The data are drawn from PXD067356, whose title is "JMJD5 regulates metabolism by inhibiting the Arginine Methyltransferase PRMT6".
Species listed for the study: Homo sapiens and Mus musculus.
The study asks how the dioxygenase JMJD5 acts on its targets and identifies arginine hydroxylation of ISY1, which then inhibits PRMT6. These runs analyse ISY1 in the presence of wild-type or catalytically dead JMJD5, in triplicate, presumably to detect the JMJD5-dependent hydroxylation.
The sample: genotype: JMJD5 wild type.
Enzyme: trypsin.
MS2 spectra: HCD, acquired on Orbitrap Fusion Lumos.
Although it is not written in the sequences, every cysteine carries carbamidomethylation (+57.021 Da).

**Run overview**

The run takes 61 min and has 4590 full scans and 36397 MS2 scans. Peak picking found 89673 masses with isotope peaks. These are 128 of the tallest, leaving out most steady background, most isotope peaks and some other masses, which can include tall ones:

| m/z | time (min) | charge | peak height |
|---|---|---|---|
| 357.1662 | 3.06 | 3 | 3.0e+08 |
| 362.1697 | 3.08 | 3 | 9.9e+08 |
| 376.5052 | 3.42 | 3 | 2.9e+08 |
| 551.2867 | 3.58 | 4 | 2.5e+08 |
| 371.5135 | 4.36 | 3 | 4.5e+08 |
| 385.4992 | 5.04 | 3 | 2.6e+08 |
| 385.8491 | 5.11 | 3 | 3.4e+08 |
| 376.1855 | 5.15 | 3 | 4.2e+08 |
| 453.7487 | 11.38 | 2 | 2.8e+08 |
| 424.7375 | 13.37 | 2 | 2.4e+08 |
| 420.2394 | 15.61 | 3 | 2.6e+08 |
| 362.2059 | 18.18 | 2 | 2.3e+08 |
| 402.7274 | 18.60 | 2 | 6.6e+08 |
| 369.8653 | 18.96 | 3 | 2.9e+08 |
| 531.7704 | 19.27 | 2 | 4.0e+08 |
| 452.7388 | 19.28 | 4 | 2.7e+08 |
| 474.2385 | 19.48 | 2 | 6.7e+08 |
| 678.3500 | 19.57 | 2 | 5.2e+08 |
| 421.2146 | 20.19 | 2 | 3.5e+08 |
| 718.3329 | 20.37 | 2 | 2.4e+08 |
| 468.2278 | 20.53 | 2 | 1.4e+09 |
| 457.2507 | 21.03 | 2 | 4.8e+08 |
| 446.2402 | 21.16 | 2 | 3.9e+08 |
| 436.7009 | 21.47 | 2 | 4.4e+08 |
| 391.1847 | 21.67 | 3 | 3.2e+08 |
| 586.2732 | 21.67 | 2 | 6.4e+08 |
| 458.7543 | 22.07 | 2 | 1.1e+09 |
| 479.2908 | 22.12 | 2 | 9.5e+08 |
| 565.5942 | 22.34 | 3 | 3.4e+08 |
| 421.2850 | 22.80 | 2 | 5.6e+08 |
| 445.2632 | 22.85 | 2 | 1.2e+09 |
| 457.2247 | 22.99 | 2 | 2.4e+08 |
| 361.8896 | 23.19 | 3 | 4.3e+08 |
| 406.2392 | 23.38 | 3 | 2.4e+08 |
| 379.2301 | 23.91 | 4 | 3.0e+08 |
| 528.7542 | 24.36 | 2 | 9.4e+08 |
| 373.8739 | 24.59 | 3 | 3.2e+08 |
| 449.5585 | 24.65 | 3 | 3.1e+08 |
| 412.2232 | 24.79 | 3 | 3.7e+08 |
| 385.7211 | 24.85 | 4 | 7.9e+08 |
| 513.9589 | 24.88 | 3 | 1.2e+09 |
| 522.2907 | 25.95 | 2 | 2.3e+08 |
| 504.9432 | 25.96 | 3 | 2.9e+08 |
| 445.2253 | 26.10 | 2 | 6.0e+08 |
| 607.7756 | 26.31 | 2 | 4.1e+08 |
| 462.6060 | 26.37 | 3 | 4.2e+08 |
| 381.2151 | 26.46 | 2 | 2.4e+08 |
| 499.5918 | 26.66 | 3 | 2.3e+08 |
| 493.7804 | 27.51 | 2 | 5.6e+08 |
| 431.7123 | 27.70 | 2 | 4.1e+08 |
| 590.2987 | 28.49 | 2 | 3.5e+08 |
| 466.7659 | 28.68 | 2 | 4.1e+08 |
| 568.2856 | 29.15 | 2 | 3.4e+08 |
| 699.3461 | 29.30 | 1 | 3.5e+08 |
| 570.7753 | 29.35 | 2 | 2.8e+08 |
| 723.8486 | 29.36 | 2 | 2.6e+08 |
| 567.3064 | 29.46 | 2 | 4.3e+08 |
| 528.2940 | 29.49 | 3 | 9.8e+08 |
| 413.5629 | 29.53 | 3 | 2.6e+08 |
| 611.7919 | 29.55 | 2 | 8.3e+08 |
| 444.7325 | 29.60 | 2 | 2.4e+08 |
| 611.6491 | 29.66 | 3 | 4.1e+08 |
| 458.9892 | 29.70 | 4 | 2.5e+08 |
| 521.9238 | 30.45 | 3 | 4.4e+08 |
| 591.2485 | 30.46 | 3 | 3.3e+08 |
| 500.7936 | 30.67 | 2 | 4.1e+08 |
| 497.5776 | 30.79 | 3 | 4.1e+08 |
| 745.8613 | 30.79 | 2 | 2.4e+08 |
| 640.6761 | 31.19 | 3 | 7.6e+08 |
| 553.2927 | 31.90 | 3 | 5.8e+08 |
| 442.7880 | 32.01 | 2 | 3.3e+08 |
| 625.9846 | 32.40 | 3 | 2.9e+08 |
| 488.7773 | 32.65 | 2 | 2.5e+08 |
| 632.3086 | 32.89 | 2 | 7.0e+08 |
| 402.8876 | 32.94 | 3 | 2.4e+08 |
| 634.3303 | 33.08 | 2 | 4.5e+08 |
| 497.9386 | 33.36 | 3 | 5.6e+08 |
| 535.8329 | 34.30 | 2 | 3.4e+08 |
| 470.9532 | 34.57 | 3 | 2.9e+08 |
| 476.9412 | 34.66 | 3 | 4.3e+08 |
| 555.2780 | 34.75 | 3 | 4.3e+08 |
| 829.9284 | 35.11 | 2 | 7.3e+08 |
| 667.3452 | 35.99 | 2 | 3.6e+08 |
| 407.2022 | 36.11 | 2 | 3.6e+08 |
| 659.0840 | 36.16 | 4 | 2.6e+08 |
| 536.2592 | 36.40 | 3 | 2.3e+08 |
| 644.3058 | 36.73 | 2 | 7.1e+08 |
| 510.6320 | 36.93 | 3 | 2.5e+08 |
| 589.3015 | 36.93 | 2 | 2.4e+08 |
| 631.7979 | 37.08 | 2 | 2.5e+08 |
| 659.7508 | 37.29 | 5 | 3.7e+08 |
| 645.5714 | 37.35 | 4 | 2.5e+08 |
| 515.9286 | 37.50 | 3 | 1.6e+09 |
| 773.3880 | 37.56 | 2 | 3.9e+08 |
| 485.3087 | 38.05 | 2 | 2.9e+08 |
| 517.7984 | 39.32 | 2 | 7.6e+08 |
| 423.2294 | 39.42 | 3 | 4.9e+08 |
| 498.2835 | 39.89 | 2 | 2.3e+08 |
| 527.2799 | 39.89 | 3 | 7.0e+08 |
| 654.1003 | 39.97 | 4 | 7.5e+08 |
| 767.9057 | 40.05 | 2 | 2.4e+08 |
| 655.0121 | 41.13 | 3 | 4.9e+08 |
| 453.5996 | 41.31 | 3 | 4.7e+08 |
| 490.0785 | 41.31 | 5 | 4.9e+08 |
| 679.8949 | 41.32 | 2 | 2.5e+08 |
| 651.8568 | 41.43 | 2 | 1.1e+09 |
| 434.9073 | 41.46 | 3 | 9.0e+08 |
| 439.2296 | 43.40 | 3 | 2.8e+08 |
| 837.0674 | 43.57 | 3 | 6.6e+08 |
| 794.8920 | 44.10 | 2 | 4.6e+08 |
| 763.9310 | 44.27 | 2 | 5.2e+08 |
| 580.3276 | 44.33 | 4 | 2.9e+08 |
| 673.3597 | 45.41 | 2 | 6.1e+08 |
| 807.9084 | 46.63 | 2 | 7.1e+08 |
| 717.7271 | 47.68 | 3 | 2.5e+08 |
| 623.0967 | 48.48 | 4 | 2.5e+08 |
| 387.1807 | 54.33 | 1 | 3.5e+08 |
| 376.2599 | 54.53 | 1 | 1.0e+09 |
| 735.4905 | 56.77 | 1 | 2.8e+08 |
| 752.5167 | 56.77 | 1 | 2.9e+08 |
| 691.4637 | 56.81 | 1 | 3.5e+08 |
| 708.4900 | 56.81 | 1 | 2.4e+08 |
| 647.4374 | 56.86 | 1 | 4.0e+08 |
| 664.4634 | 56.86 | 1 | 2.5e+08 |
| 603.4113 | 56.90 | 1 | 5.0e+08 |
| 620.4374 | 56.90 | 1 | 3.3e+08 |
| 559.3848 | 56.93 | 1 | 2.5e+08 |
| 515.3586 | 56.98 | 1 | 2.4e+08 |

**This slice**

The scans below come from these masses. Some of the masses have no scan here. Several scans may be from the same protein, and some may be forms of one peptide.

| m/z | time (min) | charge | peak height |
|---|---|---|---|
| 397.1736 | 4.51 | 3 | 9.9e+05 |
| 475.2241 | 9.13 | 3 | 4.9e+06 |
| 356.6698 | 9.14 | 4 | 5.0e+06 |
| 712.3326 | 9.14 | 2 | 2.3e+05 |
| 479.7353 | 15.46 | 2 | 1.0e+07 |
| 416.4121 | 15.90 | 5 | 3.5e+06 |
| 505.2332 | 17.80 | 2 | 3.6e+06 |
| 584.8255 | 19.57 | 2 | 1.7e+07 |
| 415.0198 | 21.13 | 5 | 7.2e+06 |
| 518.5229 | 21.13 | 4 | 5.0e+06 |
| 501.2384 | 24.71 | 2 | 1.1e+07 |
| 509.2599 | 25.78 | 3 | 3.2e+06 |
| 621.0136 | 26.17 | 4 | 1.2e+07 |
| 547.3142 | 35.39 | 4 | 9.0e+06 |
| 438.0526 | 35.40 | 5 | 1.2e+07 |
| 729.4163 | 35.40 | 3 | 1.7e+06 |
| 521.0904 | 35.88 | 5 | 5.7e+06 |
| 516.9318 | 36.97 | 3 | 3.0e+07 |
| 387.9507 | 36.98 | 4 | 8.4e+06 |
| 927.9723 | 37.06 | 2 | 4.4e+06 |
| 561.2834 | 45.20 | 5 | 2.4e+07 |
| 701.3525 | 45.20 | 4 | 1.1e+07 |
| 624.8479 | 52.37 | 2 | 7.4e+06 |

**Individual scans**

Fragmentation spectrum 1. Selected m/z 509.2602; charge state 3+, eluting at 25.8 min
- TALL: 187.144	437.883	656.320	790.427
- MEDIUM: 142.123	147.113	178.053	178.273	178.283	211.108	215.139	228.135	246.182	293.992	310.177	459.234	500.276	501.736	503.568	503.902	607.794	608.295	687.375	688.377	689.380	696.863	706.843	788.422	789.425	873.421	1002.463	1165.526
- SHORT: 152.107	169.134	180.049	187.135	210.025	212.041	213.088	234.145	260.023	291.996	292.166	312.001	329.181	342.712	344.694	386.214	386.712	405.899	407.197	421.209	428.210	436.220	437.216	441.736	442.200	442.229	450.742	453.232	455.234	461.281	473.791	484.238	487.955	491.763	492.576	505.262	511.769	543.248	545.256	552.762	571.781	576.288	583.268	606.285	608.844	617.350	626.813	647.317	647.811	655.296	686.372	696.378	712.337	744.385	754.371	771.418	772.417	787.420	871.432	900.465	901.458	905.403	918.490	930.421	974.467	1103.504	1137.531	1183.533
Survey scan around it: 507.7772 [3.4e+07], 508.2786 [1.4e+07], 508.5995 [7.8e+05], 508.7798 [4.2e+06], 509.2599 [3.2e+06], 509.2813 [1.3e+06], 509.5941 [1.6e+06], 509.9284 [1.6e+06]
Peak annotations:
y1 147.113
a2 187.144
y3-H2O^2+ 211.108
b2 215.139
y2-H2O 292.166
y2 310.177
y3-H2O 421.209
y12^3+ 437.883
y11^2+ 607.794
y11^2+ isotope 608.295
y12-H2O^2+ 647.317
y12-NH3^2+ 647.811
y5 655.296
y12^2+ 656.320
y13^2+ 706.843
y8 930.421
Likeliest peptide: ITPGARGAFSEEYK, 0.99
Source protein: 2',3'-cyclic-nucleotide 3'-phosphodiesterase (CNP, P09543)

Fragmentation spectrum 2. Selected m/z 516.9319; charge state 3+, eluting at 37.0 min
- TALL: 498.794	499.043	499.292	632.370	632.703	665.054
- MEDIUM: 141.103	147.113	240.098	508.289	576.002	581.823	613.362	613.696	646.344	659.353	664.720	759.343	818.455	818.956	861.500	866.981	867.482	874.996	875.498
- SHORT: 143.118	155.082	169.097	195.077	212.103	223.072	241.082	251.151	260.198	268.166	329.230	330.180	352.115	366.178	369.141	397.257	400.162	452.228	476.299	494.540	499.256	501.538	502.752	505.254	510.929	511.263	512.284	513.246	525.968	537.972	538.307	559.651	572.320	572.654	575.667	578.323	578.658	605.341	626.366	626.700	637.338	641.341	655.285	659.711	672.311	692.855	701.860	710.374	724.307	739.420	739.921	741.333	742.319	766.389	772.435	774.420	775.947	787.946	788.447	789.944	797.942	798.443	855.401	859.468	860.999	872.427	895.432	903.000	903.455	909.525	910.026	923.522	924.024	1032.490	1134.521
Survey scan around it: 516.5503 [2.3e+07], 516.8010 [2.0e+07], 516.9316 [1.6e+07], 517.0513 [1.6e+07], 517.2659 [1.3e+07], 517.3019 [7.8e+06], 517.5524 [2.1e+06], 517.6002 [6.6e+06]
Peak annotations:
y1 147.113
b2-H2O 240.098
b2-NH3 241.082
y2 260.198
y5^2+ 330.180
int DHI 366.178
b3-H2O 369.141
y3 397.257
int FDH 400.162
y8^2+ 508.289
precursor-H2O^3+ 510.929
precursor-H2O^3+ isotope 511.263
y4 512.284
int IFDH 513.246
y9^2+ 581.823
y10-H2O^2+ 637.338
y5-H2O 641.341
y10^2+ 646.344
y5 659.353
b5-H2O 672.311
y11-NH3^2+ 701.860
y11^2+ 710.374
b6-H2O 759.343
y6 772.435
y7 859.468
b7-H2O 872.427
b9-H2O 1134.521
Likeliest peptide: EQEFRSIFDHIK, 0.99
Source protein: Bcl-2-associated transcription factor 1 (BCLAF1, Q9NYF8)

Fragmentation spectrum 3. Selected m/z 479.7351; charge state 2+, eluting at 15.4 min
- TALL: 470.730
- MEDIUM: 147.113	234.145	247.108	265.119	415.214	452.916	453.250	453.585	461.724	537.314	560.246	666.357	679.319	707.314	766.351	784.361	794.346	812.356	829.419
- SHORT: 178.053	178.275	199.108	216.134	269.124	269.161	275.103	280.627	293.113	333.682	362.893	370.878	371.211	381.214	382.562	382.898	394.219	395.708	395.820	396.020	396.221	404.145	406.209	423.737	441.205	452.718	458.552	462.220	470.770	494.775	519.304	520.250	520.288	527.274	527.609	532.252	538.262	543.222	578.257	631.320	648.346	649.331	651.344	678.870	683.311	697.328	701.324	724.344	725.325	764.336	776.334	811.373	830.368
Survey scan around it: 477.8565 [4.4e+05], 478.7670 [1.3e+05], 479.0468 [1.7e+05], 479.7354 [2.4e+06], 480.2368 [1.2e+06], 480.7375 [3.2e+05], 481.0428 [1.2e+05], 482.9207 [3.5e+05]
Peak annotations:
y1 147.113
y2-H2O 216.134
y2 234.145
a2 265.119
y4^2+ 269.161
b2-H2O 275.103
b4-H2O^2+ 280.627
b2 293.113
y5^2+ 333.682
y3 381.214
b3-H2O 404.145
y6-H2O^2+ 406.209
y6^2+ 415.214
precursor-H2O^2+ 470.730
y4-H2O 519.304
int ERFS 520.250
y4-NH3 520.288
y4 537.314
b4-H2O 560.246
b4 578.257
y5-H2O 648.346
y5-NH3 649.331
y5 666.357
a5 697.328
b5-H2O 707.314
b5 725.325
a6 784.361
b6-H2O 794.346
b6 812.356
y6 829.419
Likeliest peptide: EYERFSK, 0.99
Source protein: Spliceosome RNA helicase DDX39B (DDX39B, Q13838) (or a close relative)

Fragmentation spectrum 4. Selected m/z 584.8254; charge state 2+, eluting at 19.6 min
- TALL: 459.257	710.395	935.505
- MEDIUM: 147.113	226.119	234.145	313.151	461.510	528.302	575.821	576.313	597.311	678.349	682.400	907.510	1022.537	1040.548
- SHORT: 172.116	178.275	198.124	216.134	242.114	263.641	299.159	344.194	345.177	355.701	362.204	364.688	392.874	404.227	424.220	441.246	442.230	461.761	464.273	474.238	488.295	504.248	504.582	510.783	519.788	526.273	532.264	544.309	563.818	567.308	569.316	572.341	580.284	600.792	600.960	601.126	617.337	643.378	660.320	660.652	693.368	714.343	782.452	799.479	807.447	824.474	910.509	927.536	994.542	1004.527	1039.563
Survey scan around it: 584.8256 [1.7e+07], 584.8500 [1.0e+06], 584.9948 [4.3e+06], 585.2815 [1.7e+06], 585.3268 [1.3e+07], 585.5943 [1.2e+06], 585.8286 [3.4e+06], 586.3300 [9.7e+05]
Peak annotations:
y1 147.113
int PQ-CO 198.124
y2-H2O 216.134
int PQ 226.119
y2 234.145
b2 242.114
b5^2+ 299.159
int PQS 313.151
y3-H2O 344.194
y3-NH3 345.177
b6^2+ 355.701
y3 362.204
b7^2+ 404.227
y4-H2O 441.246
y4-NH3 442.230
y4 459.257
y8^2+ 464.273
y9-NH3^2+ 519.788
b4 526.273
y9^2+ 528.302
a5 569.316
y5 572.341
precursor-H2O^2+ 575.821
precursor-NH3^2+ 576.313
b5-NH3 580.284
b5 597.311
y6 643.378
a6 682.400
b6-NH3 693.368
b6 710.395
y7-NH3 782.452
y7 799.479
b7 807.447
a8 907.510
y8-NH3 910.509
y8 927.536
b8 935.505
a9 994.542
b9-H2O 1004.527
b9 1022.537
Likeliest peptide: [Acetyl]-AQQRALPQSK, 0.99
Source protein: Mediator of RNA polymerase II transcription subunit 22 (MED22, Q15528)

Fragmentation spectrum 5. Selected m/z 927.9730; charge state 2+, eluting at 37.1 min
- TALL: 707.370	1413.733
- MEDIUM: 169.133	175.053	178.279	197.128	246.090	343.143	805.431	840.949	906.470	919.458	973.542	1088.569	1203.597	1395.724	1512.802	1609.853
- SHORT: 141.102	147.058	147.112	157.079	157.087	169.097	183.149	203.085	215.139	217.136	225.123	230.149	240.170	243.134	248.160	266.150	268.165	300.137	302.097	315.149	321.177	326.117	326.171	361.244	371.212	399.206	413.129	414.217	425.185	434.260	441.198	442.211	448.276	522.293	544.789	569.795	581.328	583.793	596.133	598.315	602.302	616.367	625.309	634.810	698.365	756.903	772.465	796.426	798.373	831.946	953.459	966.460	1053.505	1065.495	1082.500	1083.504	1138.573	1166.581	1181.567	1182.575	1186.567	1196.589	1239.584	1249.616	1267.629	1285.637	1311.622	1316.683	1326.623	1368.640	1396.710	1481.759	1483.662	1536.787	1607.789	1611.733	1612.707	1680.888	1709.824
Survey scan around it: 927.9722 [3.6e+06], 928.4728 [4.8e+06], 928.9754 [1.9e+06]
Peak annotations:
int AP-CO 141.102
a1 147.058
y1 147.112
int AP 169.097
int PV-CO 169.133
b1 175.053
int PV 197.128
int LT 215.139
y2-H2O 230.149
b2 246.090
y2 248.160
int APV 268.165
a3 315.149
int PLD 326.171
b3 343.143
y3 361.244
a4 414.217
int PLDD 441.198
b4 442.211
y4 448.276
int PVPLD 522.293
y10^2+ 544.789
y11^2+ 602.302
y6 616.367
y13-H2O^2+ 698.365
y13^2+ 707.370
y14^2+ 756.903
y7 772.465
y15-H2O^2+ 796.426
y15^2+ 805.431
y16-H2O^2+ 831.946
y16^2+ 840.949
precursor-NH3^2+ 919.458
y9 973.542
y10 1088.569
y11-NH3 1186.567
y11 1203.597
b11 1239.584
y12 1316.683
y13-H2O 1395.724
y13-NH3 1396.710
y13 1413.733
y14 1512.802
b15 1607.789
y15 1609.853
y16 1680.888
Likeliest peptide: [Carbamyl]-MAPVPLDDSNRPASLTK, 0.90
Source protein: Bcl-2-associated transcription factor 1 (BCLAF1, Q9NYF8)

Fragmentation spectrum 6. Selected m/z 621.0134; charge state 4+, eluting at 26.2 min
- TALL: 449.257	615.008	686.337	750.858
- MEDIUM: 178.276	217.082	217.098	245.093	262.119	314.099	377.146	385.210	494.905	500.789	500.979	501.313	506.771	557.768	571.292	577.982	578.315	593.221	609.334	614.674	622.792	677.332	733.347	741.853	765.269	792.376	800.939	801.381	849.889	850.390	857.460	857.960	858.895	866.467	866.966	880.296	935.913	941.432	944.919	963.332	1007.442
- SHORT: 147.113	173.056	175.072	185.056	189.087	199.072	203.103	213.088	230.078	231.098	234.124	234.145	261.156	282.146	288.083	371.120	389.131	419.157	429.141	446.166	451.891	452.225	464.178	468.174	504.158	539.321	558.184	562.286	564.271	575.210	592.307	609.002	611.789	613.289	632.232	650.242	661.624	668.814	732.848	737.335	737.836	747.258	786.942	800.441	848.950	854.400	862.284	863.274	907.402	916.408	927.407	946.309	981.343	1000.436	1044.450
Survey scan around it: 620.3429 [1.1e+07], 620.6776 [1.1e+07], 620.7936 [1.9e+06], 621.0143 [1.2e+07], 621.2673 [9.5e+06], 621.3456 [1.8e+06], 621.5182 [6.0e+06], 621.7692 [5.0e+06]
Peak annotations:
y1 147.113
int GD 173.056
int SE-CO 189.087
int SE-H2O 199.072
int TE-CO 203.103
int TE-H2O 213.088
int SE 217.082
int ND 230.078
int TE 231.098
a2 234.124
b2-NH3 245.093
b2 262.119
int GDD 288.083
b3 377.146
int DSEG 389.131
b4-H2O 446.166
y6^2+ 449.257
b4 464.178
y7^2+ 506.771
y8-H2O^2+ 562.286
y8^2+ 571.292
b5-H2O 575.210
b5 593.221
b6-H2O 632.232
b6 650.242
y10-H2O^2+ 677.332
y10^2+ 686.337
y11-H2O^2+ 741.853
b7-H2O 747.258
y11^2+ 750.858
b7 765.269
y12-H2O^2+ 792.376
y12^2+ 801.381
y13-H2O^2+ 849.889
y13-NH3^2+ 850.390
y13^2+ 858.895
b8-H2O 862.284
b8-NH3 863.274
b8 880.296
y14-H2O^2+ 907.402
y14^2+ 916.408
y15-H2O^2+ 935.913
y15^2+ 944.919
b9-H2O 963.332
b9 981.343
y16-H2O^2+ 1000.436
y17-NH3^2+ 1044.450
Likeliest peptide: FNDSEGDDTEETEDYRQFRK, 0.90
Source protein: Bcl-2-associated transcription factor 1 (BCLAF1, Q9NYF8)

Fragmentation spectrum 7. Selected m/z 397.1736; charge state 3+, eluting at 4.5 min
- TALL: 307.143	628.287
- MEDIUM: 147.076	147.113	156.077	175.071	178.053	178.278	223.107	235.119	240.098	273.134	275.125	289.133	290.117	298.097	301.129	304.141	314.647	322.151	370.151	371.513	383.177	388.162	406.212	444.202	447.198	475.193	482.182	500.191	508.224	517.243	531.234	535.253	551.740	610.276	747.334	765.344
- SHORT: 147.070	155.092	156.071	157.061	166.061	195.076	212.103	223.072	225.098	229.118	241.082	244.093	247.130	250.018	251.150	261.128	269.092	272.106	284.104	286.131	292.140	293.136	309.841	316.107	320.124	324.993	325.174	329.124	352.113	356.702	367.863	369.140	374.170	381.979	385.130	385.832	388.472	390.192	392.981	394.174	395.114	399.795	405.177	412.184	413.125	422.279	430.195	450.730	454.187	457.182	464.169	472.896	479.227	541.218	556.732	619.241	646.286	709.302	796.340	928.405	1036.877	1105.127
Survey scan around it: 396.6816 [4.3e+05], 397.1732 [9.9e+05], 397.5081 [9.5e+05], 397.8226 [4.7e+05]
Peak annotations:
a2 147.076
y1 147.113
b2-H2O 157.061
b2 175.071
int SH 225.098
int HP 235.119
b3-H2O 244.093
int YH-CO 273.134
y2-H2O 289.133
y2-NH3 290.117
int HC 298.097
int YH 301.129
int HPS-H2O 304.141
y2 307.143
y5^2+ 314.647
int HPS 322.151
int SYH-H2O 370.151
y6-H2O^2+ 374.170
y6^2+ 383.177
int SHC 385.130
int SYH 388.162
y3 444.202
int SSYH 475.193
int PSHC 482.182
y8^2+ 508.224
y4 531.234
y9^2+ 551.740
y5-H2O 610.276
y5 628.287
y6-H2O 747.334
y6 765.344
y7 928.405
Likeliest peptide: SSSYHPSHCK, 0.99
Source protein: Isoform 2 of Afadin (AFDN, P55196-1)

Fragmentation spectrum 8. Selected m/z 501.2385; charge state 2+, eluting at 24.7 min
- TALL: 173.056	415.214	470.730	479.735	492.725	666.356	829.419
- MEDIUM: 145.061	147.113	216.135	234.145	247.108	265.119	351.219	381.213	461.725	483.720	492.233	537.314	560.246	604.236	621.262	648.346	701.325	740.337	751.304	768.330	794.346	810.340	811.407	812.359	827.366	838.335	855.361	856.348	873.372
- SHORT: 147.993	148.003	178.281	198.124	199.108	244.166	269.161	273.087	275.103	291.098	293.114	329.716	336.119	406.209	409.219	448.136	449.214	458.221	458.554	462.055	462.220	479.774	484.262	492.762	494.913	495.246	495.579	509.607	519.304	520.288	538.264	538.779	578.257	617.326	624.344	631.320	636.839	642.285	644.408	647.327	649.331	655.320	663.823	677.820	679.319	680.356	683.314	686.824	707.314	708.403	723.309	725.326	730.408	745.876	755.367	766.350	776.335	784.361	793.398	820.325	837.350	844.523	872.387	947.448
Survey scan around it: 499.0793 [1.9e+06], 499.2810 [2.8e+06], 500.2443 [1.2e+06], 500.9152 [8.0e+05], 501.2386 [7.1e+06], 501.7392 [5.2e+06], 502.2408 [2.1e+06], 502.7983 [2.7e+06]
Relative to scan 3, this peptide measures about 43.01 Da heavier. Shared peaks include scan 3's y1, y2, y3, y4, y4^2+, y5, y6 and y6^2+. Moved by the same mass: scan 3's b2 to 336.119, b4 to 621.262, b5 to 768.330, b6 to 855.361.
Peak annotations:
a1 145.061
y1 147.113
b1 173.056
y2-H2O 216.135
y2 234.145
int YE-CO 265.119
y4^2+ 269.161
int YE-H2O 275.103
int YE 293.114
b2 336.119
y3 381.213
y6-H2O^2+ 406.209
y6^2+ 415.214
int YER 449.214
precursor-H2O^2+ 492.233
precursor-NH3^2+ 492.725
y4-H2O 519.304
y4-NH3 520.288
y4 537.314
b4-NH3 604.236
b4 621.262
y5-H2O 648.346
y5-NH3 649.331
y5 666.356
a5 740.337
b5-NH3 751.304
b5 768.330
y6-H2O 811.407
a6 827.366
y6 829.419
b6-H2O 837.350
b6-NH3 838.335
b6 855.361
Likeliest peptide: [Carbamyl]-EYERFSK, 0.90
Source protein: Spliceosome RNA helicase DDX39B (DDX39B, Q13838) (or a close relative)

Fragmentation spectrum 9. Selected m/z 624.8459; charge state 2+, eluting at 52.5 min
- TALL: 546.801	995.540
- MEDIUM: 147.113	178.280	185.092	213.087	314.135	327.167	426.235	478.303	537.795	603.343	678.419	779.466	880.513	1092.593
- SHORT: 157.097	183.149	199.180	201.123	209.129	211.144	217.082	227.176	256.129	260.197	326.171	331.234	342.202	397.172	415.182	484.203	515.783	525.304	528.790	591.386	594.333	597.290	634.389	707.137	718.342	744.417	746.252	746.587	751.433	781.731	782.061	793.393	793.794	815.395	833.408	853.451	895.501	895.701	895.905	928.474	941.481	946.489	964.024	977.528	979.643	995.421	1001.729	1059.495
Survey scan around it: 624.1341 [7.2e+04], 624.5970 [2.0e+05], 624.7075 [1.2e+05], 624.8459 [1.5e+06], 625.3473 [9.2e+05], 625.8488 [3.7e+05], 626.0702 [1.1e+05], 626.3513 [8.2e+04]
Peak annotations:
y1 147.113
b2 217.082
b5-H2O 484.203
b6-H2O 597.290
y6 634.389
b8-H2O 815.395
b8 833.408
b9-H2O 928.474
b9 946.489
Likeliest peptide: ESGVELFAIGVK, 0.55
Source protein: Collagen alpha-1(XIV) chain (COL14A1, Q05707), if the peptide is right

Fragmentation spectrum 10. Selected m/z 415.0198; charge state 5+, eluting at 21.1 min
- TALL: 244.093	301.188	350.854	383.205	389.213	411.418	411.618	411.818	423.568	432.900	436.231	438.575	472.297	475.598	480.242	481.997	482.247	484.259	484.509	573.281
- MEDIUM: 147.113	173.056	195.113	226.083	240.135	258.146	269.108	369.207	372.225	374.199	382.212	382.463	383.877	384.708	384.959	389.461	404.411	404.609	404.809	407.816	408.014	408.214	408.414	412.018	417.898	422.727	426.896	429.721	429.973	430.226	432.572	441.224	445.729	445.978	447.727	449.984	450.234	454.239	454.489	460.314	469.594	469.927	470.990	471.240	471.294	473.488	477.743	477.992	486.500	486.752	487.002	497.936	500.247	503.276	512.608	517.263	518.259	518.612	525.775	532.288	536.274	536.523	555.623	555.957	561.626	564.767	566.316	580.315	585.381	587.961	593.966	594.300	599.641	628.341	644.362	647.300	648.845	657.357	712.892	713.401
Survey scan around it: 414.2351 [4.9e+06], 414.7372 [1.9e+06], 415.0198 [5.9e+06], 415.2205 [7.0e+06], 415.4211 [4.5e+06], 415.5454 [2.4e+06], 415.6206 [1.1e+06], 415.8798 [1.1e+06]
Peak annotations:
y1 147.113
y3^2+ 195.113
y2-NH3 258.146
b9^3+ 350.854
b7-H2O^2+ 374.199
b7^2+ 383.205
b10^3+ 383.877
y3 389.213
precursor-H2O^5+ 411.418
precursor-NH3^5+ 411.618
precursor-NH3^5+ isotope 411.818
precursor-NH3^5+ 2nd isotope 412.018
b11^3+ 432.900
y10^3+ 436.231
b8^2+ 447.727
b12^3+ 475.598
y4-H2O 500.247
b9-NH3^2+ 517.263
y4 518.259
b13^3+ 518.612
b9^2+ 525.775
int ERVF 532.288
b14^3+ 561.626
y9-H2O^2+ 580.315
b15^3+ 599.641
y5 647.300
b11^2+ 648.845
b12^2+ 712.892
Likeliest peptide: HTRLAGEERVFKEENQK, 0.99
Source protein: Bcl-2-associated transcription factor 1 (BCLAF1, Q9NYF8)

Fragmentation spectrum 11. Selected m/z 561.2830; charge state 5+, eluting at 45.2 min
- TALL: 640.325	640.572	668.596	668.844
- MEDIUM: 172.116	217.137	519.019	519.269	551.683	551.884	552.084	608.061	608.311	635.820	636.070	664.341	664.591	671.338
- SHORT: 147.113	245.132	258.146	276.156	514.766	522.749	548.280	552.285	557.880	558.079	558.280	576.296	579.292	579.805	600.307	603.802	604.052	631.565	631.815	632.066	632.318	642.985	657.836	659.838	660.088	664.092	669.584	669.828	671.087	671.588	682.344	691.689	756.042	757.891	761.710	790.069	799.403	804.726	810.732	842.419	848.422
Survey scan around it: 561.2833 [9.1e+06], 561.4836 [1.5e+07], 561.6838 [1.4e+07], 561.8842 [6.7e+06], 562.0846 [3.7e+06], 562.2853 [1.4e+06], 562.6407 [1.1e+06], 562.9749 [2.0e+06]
Peak annotations:
y1 147.113
a2 217.137
b2 245.132
y2-H2O 258.146
y2 276.156
precursor-NH3^5+ 557.880
precursor-NH3^5+ isotope 558.079
precursor-NH3^5+ 2nd isotope 558.280
y9^2+ 579.805
y10-NH3^2+ 635.820
y16^3+ 691.689
y12^2+ 757.891
Likeliest peptide: MLEQLDMRRDVQEIFRMTPHEK, 0.90
Source protein: Spliceosome RNA helicase DDX39B (DDX39B, Q13838)

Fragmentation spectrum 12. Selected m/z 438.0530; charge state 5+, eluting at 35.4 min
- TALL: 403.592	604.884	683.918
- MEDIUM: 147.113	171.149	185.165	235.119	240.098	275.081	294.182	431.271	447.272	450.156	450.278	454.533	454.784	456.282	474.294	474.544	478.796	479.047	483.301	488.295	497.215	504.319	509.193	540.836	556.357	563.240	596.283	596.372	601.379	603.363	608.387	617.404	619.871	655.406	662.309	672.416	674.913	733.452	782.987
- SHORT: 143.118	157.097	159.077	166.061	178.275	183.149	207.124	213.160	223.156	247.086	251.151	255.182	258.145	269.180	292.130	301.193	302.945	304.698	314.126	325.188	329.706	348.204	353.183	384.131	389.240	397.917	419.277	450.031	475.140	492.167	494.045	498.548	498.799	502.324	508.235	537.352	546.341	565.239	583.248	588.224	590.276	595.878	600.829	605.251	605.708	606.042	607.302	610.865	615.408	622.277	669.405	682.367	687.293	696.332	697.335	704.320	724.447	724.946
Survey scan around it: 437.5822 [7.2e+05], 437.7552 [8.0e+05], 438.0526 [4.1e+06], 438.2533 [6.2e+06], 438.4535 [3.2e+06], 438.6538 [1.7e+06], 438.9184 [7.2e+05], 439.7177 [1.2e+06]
Peak annotations:
y1 147.113
int VG 157.097
int GT 159.077
int IV-CO 185.165
int PH-CO 207.124
int IV 213.160
int HI-CO 223.156
int PH 235.119
a2 247.086
int HI 251.151
int VGT 258.145
b2 275.081
y5^2+ 301.193
int PHI 348.204
y11^3+ 403.592
int PHIV 447.272
y13^3+ 456.282
y4 488.295
b4-NH3 492.167
int CPHI 508.235
b4 509.193
int PGRIL 537.352
int PHIVV 546.341
y10^2+ 556.357
y11-NH3^2+ 596.372
y5 601.379
int PHIVVG 603.363
y11^2+ 604.884
b5-NH3 605.251
y17^3+ 605.708
y17^3+ isotope 606.042
int PGRILA 608.387
b5 622.277
y12^2+ 655.406
y6 672.416
y13-H2O^2+ 674.913
y13^2+ 683.918
b6-NH3 704.320
y14-H2O^2+ 724.447
y14-NH3^2+ 724.946
y14^2+ 733.452
y15^2+ 782.987
Likeliest peptide: NCPHIVVGTPGRILALARNK, 0.99
Source protein: Spliceosome RNA helicase DDX39B (DDX39B, Q13838)

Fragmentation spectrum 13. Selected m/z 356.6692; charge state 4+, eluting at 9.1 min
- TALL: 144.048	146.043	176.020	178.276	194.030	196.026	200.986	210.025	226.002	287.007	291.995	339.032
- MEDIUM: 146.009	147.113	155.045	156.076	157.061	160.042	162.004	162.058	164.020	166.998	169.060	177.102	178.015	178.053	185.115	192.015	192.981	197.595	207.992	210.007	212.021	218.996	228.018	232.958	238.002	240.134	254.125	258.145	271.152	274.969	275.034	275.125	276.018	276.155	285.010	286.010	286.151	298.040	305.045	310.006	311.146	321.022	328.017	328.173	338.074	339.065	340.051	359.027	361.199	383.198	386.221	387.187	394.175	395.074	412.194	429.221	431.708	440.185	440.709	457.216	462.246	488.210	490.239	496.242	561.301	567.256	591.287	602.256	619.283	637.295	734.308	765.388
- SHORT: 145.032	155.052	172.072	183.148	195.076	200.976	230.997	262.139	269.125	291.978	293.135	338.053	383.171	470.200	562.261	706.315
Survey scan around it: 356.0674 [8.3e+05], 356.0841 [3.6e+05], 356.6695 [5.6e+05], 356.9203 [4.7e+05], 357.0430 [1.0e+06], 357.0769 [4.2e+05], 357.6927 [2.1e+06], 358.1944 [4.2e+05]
Peak annotations:
y1 147.113
b2-NH3 155.045
b3-NH3^2+ 156.076
b2 172.072
y2-H2O 258.145
y2 276.155
b3-NH3 311.146
b3 328.173
y6^2+ 383.198
y3-H2O 387.187
a4 429.221
y7-H2O^2+ 431.708
b4-NH3 440.185
y7^2+ 440.709
b4 457.216
y4 561.301
y6 765.388
Likeliest peptide: GNRESDGFREEK, 0.90
Source protein: Bcl-2-associated transcription factor 1 (BCLAF1, Q9NYF8)

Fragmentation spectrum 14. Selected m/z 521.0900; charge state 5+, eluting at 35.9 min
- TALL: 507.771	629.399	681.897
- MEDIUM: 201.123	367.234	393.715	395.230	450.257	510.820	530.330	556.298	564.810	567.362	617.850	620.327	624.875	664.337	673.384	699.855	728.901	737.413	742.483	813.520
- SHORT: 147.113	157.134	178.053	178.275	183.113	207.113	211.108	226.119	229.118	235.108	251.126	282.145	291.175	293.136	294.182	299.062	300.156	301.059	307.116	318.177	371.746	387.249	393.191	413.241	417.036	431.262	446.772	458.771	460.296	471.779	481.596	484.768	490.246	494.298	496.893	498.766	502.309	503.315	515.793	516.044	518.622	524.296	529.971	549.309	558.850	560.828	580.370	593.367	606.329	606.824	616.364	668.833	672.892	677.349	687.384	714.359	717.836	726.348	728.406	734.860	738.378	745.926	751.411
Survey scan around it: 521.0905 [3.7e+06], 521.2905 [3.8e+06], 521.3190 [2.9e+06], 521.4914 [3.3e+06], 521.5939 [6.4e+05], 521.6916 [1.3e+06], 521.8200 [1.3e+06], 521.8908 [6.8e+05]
Peak annotations: no ion series assigned
Likeliest peptide: none found

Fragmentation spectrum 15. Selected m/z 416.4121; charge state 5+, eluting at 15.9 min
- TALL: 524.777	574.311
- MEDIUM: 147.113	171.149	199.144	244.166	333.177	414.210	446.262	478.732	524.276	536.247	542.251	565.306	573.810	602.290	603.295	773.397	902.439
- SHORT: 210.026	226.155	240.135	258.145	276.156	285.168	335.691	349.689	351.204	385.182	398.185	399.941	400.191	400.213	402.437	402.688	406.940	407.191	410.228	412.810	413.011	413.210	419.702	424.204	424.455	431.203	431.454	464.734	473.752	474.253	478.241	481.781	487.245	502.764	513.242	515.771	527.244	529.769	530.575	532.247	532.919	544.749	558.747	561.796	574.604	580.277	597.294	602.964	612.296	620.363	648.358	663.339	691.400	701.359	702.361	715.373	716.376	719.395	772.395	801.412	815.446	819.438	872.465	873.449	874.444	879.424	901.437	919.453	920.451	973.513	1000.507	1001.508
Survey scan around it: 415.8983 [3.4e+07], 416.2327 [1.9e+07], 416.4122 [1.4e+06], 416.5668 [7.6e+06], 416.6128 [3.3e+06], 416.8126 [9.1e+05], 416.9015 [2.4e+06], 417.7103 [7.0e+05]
Peak annotations:
y1 147.113
y2-H2O 226.155
y2 244.166
b5^2+ 285.168
b6^2+ 349.689
precursor-H2O^5+ 412.810
precursor-NH3^5+ 413.011
precursor-NH3^5+ isotope 413.210
b7^2+ 414.210
y8^2+ 446.262
b8^2+ 478.732
y9^2+ 481.781
b13^3+ 513.242
b14^3+ 542.251
b9^2+ 558.747
y10^2+ 561.796
b15^3+ 574.604
b16^3+ 612.296
Likeliest peptide: RGRQAEEECAHRGSPLPK, 0.99
Source protein: Deoxynucleotidyltransferase terminal-interacting protein 1 (DNTTIP1, Q9H147)

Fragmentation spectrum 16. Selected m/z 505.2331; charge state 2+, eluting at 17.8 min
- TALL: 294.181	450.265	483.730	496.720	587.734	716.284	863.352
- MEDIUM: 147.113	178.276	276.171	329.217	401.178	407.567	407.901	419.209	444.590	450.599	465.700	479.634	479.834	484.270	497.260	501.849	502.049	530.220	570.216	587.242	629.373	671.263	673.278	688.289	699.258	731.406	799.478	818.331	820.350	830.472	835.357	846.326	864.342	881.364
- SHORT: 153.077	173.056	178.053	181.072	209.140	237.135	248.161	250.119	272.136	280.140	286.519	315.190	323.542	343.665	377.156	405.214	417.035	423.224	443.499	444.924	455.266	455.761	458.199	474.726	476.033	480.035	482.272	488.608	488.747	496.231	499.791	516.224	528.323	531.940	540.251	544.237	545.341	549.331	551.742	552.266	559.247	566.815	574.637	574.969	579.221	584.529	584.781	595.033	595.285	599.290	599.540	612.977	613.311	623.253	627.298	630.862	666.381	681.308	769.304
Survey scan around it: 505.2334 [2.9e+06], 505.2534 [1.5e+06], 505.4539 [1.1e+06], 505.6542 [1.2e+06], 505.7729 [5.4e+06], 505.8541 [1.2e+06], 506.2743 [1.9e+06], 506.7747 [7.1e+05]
Peak annotations:
y1 147.113
b1 173.056
y2-H2O 276.171
y2 294.181
y3-H2O 405.214
y6^2+ 419.209
y3 423.224
b3 458.199
precursor-H2O^2+ 496.231
precursor-NH3^2+ 496.720
int REEE 544.237
y4 552.266
a4 559.247
b4-NH3 570.216
b4 587.242
y5 681.308
a5 688.289
b5-NH3 699.258
b5 716.284
a6 835.357
b6-NH3 846.326
b6 863.352
Likeliest peptide: [Carbamyl]-EREEEFK, 0.80
Source protein: Bcl-2-associated transcription factor 1 (BCLAF1, Q9NYF8), if the peptide is right

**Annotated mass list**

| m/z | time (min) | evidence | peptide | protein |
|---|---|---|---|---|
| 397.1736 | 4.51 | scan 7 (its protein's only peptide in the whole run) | SSSYHPSHCK | AFDN (rests on one peptide) |
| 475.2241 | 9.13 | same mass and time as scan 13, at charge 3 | GNRESDGFREEK | BCLAF1 |
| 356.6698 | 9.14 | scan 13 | GNRESDGFREEK | BCLAF1 |
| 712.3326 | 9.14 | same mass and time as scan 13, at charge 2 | GNRESDGFREEK | BCLAF1 |
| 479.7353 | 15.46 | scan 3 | EYERFSK | DDX39B (or a close relative) |
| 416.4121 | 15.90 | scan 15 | RGRQAEEECAHRGSPLPK | DNTTIP1 |
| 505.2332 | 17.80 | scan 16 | [Carbamyl]-EREEEFK (uncertain) | BCLAF1, if the peptide is right |
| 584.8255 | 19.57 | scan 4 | [Acetyl]-AQQRALPQSK | MED22 |
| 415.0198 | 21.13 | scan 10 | HTRLAGEERVFKEENQK | BCLAF1 |
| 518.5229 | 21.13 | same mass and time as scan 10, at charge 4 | HTRLAGEERVFKEENQK | BCLAF1 |
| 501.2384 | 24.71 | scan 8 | [Carbamyl]-EYERFSK | DDX39B (or a close relative) |
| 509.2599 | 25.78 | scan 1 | ITPGARGAFSEEYK | CNP |
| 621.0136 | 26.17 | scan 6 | FNDSEGDDTEETEDYRQFRK | BCLAF1 |
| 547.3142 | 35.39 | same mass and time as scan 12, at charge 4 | NCPHIVVGTPGRILALARNK | DDX39B |
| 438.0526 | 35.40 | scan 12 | NCPHIVVGTPGRILALARNK | DDX39B |
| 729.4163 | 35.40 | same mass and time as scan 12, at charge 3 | NCPHIVVGTPGRILALARNK | DDX39B |
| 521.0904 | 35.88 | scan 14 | no label | - |
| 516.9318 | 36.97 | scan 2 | EQEFRSIFDHIK | BCLAF1 |
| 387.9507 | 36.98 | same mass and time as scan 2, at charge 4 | EQEFRSIFDHIK | BCLAF1 |
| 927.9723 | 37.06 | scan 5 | [Carbamyl]-MAPVPLDDSNRPASLTK | BCLAF1 |
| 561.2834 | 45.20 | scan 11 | MLEQLDMRRDVQEIFRMTPHEK | DDX39B |
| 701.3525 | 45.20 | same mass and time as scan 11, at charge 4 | MLEQLDMRRDVQEIFRMTPHEK | DDX39B |
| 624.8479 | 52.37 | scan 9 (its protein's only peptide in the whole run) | ESGVELFAIGVK (uncertain) | COL14A1, if the peptide is right (rests on one peptide) |

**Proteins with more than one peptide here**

- Scans 2, 5, 6, 10 and 13: 5 peptides of Bcl-2-associated transcription factor 1 (BCLAF1, Q9NYF8). These scans cover residues 394-413, 446-457, 551-567, 582-593 and 665-681 of its 920 residues. Scan 16 may belong here too.
- Scans 3, 8, 11 and 12: 3 peptides of Spliceosome RNA helicase DDX39B (DDX39B, Q13838). These scans cover residues 132-138, 164-183 and 201-222 of its 428 residues. 1 of the peptides could also come from a close relative.